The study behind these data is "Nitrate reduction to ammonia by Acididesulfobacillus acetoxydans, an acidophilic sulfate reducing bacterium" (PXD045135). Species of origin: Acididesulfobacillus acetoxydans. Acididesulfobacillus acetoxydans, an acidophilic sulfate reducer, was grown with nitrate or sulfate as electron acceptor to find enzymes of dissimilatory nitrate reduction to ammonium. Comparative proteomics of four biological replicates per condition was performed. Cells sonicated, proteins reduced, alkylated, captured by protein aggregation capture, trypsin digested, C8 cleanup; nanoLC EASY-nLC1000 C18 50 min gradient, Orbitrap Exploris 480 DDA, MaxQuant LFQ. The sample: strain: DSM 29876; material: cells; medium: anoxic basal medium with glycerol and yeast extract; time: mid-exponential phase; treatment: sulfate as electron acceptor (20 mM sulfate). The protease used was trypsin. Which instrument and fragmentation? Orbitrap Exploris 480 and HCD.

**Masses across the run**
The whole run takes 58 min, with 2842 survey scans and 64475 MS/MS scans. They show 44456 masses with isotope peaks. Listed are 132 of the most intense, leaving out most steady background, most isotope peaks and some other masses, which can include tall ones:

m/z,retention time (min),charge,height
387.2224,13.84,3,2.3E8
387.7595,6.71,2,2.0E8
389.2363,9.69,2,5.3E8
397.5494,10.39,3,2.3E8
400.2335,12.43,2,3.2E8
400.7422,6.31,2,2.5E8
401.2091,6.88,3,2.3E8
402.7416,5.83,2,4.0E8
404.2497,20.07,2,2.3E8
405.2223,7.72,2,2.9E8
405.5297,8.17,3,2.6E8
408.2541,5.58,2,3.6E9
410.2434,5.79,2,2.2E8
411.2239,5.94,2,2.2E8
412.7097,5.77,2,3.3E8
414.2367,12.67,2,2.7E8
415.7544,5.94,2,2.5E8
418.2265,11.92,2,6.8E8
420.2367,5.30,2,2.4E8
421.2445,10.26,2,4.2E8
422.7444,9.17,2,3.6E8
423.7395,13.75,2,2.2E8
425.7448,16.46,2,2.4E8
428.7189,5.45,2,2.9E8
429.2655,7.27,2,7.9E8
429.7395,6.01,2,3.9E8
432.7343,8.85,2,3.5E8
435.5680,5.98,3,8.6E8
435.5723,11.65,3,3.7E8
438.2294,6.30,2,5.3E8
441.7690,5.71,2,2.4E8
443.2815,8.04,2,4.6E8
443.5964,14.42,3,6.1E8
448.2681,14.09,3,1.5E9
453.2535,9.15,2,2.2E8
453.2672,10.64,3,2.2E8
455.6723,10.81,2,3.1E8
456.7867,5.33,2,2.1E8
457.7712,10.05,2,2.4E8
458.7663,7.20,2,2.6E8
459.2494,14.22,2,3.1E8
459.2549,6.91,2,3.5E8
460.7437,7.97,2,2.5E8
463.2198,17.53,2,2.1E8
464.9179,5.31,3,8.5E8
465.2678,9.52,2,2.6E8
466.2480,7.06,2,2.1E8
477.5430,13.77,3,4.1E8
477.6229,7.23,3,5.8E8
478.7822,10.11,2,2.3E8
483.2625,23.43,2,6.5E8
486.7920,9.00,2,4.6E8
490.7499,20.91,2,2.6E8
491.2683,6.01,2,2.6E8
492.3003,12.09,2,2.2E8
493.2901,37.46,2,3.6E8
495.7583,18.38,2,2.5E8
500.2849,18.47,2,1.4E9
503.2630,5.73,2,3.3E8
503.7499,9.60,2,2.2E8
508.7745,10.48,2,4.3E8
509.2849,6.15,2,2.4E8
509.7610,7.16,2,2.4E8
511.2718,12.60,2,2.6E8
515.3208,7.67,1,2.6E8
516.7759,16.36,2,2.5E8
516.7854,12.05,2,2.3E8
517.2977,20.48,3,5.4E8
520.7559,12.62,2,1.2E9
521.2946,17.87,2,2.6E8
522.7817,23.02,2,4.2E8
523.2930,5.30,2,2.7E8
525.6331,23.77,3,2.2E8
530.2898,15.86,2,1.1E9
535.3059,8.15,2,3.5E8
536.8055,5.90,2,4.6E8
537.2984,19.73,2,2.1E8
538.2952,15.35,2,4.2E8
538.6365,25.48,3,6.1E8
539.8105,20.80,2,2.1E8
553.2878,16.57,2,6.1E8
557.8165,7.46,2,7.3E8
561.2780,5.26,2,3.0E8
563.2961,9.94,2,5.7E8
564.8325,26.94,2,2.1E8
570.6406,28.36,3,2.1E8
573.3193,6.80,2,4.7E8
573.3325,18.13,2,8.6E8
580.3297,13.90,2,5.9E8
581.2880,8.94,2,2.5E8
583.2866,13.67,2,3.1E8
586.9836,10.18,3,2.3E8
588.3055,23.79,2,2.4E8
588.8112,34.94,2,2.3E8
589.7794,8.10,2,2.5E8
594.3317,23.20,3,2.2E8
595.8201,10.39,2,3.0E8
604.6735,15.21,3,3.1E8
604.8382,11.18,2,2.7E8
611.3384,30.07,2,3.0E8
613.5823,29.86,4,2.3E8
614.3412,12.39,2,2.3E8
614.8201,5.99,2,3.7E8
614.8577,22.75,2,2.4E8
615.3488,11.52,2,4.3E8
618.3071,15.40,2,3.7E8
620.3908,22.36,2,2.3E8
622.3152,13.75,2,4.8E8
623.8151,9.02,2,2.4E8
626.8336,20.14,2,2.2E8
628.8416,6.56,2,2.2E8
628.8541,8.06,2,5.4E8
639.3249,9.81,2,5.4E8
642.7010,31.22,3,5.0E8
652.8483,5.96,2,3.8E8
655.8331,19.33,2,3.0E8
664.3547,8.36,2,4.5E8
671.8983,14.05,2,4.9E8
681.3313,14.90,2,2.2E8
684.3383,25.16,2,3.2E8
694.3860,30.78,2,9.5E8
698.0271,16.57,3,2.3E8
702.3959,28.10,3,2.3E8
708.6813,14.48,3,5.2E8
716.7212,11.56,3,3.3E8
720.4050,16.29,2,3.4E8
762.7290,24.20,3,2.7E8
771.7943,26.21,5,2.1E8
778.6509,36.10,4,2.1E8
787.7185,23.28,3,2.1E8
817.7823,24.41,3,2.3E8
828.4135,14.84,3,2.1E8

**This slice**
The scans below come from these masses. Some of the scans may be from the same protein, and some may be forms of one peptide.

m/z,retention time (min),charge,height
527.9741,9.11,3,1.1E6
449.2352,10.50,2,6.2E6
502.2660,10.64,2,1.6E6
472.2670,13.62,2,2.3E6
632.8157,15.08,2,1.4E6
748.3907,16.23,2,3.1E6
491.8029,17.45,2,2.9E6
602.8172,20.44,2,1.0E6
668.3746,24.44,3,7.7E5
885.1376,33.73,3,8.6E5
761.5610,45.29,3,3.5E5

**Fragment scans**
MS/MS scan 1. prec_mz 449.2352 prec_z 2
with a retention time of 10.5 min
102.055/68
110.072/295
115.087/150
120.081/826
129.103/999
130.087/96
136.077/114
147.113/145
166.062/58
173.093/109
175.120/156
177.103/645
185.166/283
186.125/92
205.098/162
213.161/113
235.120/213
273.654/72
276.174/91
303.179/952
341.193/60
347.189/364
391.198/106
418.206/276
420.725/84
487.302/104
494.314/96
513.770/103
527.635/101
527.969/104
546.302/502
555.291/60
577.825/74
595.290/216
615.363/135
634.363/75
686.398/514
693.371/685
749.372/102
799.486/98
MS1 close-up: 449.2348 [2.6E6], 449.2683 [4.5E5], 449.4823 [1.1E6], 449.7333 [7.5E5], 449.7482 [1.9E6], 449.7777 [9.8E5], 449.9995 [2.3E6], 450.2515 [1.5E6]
Interpreted peaks:
- y1, 175.12
- y2, 303.18
- y3, 418.21
- y4, 546.30
- y4^2, 273.65
- y5, 693.37
- y5^2, 347.19
- y6^2, 420.73
- b2, 205.10
- b5, 595.29
- a2, 177.10
- int FK, 276.17
- int FKD, 391.20
- F immonium, 120.08
Candidates: {"GFFKDQR": "99%"}
Protein: PRC-barrel domain protein (DEACI_0527, A0A8S0VVP1)

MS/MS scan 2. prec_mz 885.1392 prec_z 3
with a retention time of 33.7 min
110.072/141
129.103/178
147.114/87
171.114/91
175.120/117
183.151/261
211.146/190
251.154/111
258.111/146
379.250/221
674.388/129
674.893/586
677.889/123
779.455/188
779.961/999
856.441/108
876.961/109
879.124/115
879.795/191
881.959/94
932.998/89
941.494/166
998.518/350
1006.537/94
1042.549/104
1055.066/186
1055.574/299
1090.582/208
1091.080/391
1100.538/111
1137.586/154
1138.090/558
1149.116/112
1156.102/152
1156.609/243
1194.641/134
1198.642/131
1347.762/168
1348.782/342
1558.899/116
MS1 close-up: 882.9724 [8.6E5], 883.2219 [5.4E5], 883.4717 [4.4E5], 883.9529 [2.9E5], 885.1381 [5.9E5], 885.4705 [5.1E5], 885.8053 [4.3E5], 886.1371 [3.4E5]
Interpreted peaks:
- y1, 175.12
- y15^2, 856.44
- y17^2, 941.49
- y18^2, 998.52
- y19^2, 1055.07
- y20^2, 1090.58
- y21^2, 1156.10
- b2, 171.11
- parent-18^3, 879.12
- y19^2+i, 1055.57
- y20^2+i, 1091.08
- y21^2+i, 1156.61
Candidates: {"LGATMALNGLQDDLRPAVLNATENR": "90%"}
Protein: Alcohol dehydrogenase GroES-like domain protein (DEACI_1548, A0A8S0Y2J5)

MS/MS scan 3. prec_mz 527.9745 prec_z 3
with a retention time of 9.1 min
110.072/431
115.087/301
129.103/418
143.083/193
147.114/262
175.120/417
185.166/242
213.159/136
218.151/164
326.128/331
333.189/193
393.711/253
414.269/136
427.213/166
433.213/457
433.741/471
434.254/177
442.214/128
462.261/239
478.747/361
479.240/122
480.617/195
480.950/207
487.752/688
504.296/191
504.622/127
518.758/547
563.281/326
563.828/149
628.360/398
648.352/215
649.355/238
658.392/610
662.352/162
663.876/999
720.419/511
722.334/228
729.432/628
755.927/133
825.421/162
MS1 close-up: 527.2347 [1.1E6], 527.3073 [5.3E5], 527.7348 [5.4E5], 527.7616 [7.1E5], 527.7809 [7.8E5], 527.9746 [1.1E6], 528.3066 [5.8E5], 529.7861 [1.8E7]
Interpreted peaks:
- y1, 147.11
- y2, 218.15
- y4, 414.27
- y10^2, 563.83
- y11^2, 628.36
- y12^2, 663.88
- y13^2, 720.42
- y13^3, 480.62
- y14^2, 755.93
- y14^3, 504.30
- b2, 143.08
- y1-18, 129.10
- b9-17^2, 462.26
- a2, 115.09
- y13^3+i, 480.95
Candidates: {"AALAEEKARVEPVAK": "99%"}
Protein: Multifunctional fusion protein (aroK, A0A8S0WYP1)

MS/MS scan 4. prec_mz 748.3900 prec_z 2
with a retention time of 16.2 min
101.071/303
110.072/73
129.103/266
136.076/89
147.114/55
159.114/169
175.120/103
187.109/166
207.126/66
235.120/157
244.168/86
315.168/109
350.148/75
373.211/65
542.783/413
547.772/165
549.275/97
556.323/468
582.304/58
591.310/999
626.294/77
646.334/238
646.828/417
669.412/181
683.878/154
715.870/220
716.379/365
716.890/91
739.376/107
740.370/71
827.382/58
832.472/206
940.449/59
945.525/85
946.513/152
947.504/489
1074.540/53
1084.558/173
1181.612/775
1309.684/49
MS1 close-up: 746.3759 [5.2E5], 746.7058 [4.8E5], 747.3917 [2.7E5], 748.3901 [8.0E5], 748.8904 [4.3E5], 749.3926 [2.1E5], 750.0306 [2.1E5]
Interpreted peaks:
- y1, 175.12
- y5, 556.32
- y6, 669.41
- y7, 832.47
- y8, 947.50
- y9, 1084.56
- y9^2, 542.78
- y10, 1181.61
- y10^2, 591.31
- b2, 187.11
- b3, 315.17
- b5, 549.28
- b8, 940.45
- b10^2, 547.77
- y10-18^2, 582.30
- y11-18^2, 646.33
- y11-17^2, 646.83
- a2, 159.11
- int PH-28, 207.13
- int PH, 235.12
- int PHD, 350.15
- int PHDYL, 626.29
- Q immonium, 101.07
- H immonium, 110.07
- Y immonium, 136.08
Candidates: {"SVQPHDYLPGQVR": "99%"}
Protein: NAD dependent epimerase/dehydratase family (DEACI_2861, A0A8S0W423)

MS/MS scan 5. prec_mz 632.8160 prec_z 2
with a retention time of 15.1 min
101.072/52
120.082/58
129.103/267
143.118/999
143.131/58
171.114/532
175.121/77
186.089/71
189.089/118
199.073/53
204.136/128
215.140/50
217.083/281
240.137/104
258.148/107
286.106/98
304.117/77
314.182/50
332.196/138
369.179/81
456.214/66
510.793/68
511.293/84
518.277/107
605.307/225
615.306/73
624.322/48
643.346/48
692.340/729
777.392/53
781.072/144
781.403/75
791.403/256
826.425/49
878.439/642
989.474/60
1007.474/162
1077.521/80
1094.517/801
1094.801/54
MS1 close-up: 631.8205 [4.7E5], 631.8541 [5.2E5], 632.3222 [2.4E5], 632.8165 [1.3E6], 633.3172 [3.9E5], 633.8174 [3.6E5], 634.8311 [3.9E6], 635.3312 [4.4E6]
Interpreted peaks:
- y2, 204.14
- y3, 332.20
- y4, 518.28
- y5, 605.31
- y6, 692.34
- y7, 791.40
- y8, 878.44
- y9, 1007.47
- y10, 1094.52
- b2, 171.11
- b3, 258.15
- y1-18, 129.10
- y3-18, 314.18
- y9-18, 989.47
- b3-18, 240.14
- b4-18, 369.18
- b5-18, 456.21
- a2, 143.12
- int QG, 186.09
- int SE-28, 189.09
- int SE-18, 199.07
- int SE, 217.08
- int SES-18, 286.11
- int SES, 304.12
- Q immonium, 101.07
Candidates: {"AVSESVSSWQGK": "99%"}
Protein: Multifunctional fusion protein (aroK, A0A8S0WYP1)

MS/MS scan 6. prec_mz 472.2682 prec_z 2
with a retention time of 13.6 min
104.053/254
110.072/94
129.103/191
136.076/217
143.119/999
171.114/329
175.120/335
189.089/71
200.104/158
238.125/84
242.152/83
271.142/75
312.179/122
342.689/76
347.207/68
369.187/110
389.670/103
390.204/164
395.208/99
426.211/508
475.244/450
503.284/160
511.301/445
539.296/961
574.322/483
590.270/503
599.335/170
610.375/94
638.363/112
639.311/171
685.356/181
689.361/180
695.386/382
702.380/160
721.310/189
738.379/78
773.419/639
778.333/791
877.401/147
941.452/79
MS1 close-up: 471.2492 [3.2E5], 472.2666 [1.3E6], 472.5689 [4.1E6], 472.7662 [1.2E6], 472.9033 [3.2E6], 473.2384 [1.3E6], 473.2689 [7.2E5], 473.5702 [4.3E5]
Interpreted peaks:
- y3, 390.20
- y4, 503.28
- y5, 574.32
- y6, 702.38
- y7, 773.42
- b2, 171.11
- b3, 242.15
- y1-18, 129.10
- y6-17, 685.36
- y6-18^2, 342.69
- a2, 143.12
- int AQA, 271.14
Candidates: {"GIAQALNEK": "99%"}
Protein: Multifunctional fusion protein (aroK, A0A8S0WYP1)
Likely also present: RPDGIVGMDYHR (3+), giving y1 175.12, y2 312.18, b3 369.19, b4 426.21, y3 475.24, b5 539.30, y4 590.27, b6 638.36, b7 695.39, y5 721.31, y6 778.33, y7 877.40, b9 941.45

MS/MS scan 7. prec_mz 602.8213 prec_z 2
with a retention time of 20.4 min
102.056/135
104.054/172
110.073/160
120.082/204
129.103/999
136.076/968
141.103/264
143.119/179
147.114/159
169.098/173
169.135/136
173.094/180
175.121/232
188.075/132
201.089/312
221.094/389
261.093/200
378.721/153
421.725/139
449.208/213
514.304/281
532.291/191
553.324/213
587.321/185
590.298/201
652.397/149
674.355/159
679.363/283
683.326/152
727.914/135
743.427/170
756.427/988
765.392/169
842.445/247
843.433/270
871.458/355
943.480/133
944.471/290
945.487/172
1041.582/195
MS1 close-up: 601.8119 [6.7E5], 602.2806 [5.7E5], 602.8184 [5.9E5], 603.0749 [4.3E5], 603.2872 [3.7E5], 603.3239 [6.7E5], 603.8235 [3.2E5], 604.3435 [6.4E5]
Interpreted peaks:
- y1, 147.11
- y7, 756.43
- y7^2, 378.72
- y8, 871.46
- b2, 221.09
- b4, 449.21
- y1-18, 129.10
- E immonium, 102.06
- Y immonium, 136.08
Candidates: {"YGLDPQEAALK": "90%"}
Protein: Oxidoreductase domain protein (DEACI_0486, A0A8S0Y4U3)

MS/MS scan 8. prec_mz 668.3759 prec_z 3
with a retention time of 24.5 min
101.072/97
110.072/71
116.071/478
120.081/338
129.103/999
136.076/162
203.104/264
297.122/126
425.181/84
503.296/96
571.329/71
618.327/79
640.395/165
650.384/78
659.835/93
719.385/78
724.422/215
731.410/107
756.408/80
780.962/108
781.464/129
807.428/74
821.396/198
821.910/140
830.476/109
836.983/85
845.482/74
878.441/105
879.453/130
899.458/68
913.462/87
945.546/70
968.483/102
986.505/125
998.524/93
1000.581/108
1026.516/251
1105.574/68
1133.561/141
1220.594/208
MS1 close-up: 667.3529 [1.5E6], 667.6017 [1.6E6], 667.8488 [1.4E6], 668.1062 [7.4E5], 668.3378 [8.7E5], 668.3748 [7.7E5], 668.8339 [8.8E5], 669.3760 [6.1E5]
Interpreted peaks:
- y4, 503.30
- y5, 618.33
- y6, 731.41
- y7, 830.48
- y9, 1000.58
- y13^2, 724.42
- y14^2, 780.96
- y1-18, 129.10
- b3-18, 297.12
- b4-18, 425.18
- b9-17, 986.51
- Q immonium, 101.07
- Y immonium, 136.08
- y14^2+i, 781.46
Candidates: {"EGQQIGYVKGLVLDAREK": "90%"}
Protein: PRC-barrel domain protein (DEACI_0527, A0A8S0VVP1)

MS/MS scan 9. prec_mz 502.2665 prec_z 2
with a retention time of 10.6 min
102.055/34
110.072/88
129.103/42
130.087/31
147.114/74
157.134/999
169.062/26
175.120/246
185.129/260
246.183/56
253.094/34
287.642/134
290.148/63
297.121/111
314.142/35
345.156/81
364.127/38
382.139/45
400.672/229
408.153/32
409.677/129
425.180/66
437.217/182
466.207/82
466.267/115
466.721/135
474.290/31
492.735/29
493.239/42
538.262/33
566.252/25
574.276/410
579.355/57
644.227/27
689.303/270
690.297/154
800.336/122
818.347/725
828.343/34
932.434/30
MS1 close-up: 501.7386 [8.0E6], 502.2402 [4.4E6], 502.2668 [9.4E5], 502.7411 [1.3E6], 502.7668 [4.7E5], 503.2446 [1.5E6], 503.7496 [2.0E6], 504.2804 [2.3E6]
Interpreted peaks:
- y1, 147.11
- y2, 246.18
- y4, 466.27
- y5, 579.36
- b2, 169.06
- b3, 297.12
- b4, 425.18
- b5, 538.26
- y1-18, 129.10
- y1-17, 130.09
- b4-17, 408.15
- E immonium, 102.06
Candidates: {"(-18.01)-EGQQIGYVK": "40%"}
Protein: PRC-barrel domain protein (DEACI_0527, A0A8S0VVP1), if the peptide is right

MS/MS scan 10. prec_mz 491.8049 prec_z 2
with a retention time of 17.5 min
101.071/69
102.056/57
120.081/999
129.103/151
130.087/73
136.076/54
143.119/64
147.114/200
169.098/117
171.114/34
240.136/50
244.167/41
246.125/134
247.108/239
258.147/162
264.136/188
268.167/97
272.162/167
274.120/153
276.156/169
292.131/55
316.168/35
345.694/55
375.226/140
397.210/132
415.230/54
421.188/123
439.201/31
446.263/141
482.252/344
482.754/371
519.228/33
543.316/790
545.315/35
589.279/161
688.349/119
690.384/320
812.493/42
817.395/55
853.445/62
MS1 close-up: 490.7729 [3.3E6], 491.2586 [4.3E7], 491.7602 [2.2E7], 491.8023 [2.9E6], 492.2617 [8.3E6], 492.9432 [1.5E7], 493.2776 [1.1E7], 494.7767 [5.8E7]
Interpreted peaks:
- y1, 147.11
- y2, 244.17
- y8, 812.49
- b2, 171.11
- y1-18, 129.10
- y1-17, 130.09
- a2, 143.12
Candidates: {"AVAALVVDPK": "90%"}
Protein: PRC-barrel domain protein (DEACI_0527, A0A8S0VVP1)
Likely also present: QYFPAVEK (2+), giving y2 276.16, b2 292.13, y3 375.23, b3 439.20, y4 446.26, y5 543.32, y6 690.38, y7 853.45

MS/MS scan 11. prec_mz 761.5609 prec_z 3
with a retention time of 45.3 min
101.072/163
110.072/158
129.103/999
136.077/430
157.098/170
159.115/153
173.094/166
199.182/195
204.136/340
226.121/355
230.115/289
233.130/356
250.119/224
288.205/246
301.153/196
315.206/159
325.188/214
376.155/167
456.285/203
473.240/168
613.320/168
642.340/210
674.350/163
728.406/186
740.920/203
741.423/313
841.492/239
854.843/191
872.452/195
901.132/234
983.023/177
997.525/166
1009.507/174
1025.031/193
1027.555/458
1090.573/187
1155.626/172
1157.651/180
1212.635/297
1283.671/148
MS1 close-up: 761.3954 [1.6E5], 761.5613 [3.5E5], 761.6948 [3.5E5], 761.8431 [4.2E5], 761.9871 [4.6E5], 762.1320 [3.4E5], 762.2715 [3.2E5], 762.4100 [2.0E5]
Interpreted peaks: no assignments
Candidates: unidentified

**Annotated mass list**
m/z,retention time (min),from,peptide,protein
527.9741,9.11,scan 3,AALAEEKARVEPVAK,aroK
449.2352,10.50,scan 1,GFFKDQR,PRC-barrel domain protein (A0A8S0VVP1)
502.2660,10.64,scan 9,(-18.01)-EGQQIGYVK (only a guess),"PRC-barrel domain protein (A0A8S0VVP1), if the peptide is right"
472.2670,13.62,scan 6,GIAQALNEK,aroK
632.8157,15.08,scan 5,AVSESVSSWQGK,aroK
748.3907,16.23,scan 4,SVQPHDYLPGQVR,NAD dependent epimerase/dehydratase family (A0A8S0W423)
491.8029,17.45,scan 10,AVAALVVDPK,PRC-barrel domain protein (A0A8S0VVP1)
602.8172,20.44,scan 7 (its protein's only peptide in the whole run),YGLDPQEAALK,Oxidoreductase domain protein (A0A8S0Y4U3) (rests on one peptide)
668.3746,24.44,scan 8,EGQQIGYVKGLVLDAREK,PRC-barrel domain protein (A0A8S0VVP1)
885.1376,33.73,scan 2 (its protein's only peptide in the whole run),LGATMALNGLQDDLRPAVLNATENR,Alcohol dehydrogenase GroES-like domain protein (A0A8S0Y2J5) (rests on one peptide)
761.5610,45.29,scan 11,unknown,-

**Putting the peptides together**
- Scans 1, 8 and 10: 3 peptides of PRC-barrel domain protein (DEACI_0527, A0A8S0VVP1). These scans cover residues 17-51 of its 256 residues. Scan 9 may belong here too.
- Scans 3, 5 and 6: 3 peptides of Multifunctional fusion protein (aroK, A0A8S0WYP1). These scans cover residues 109-120, 133-141 and 265-279 of its 467 residues.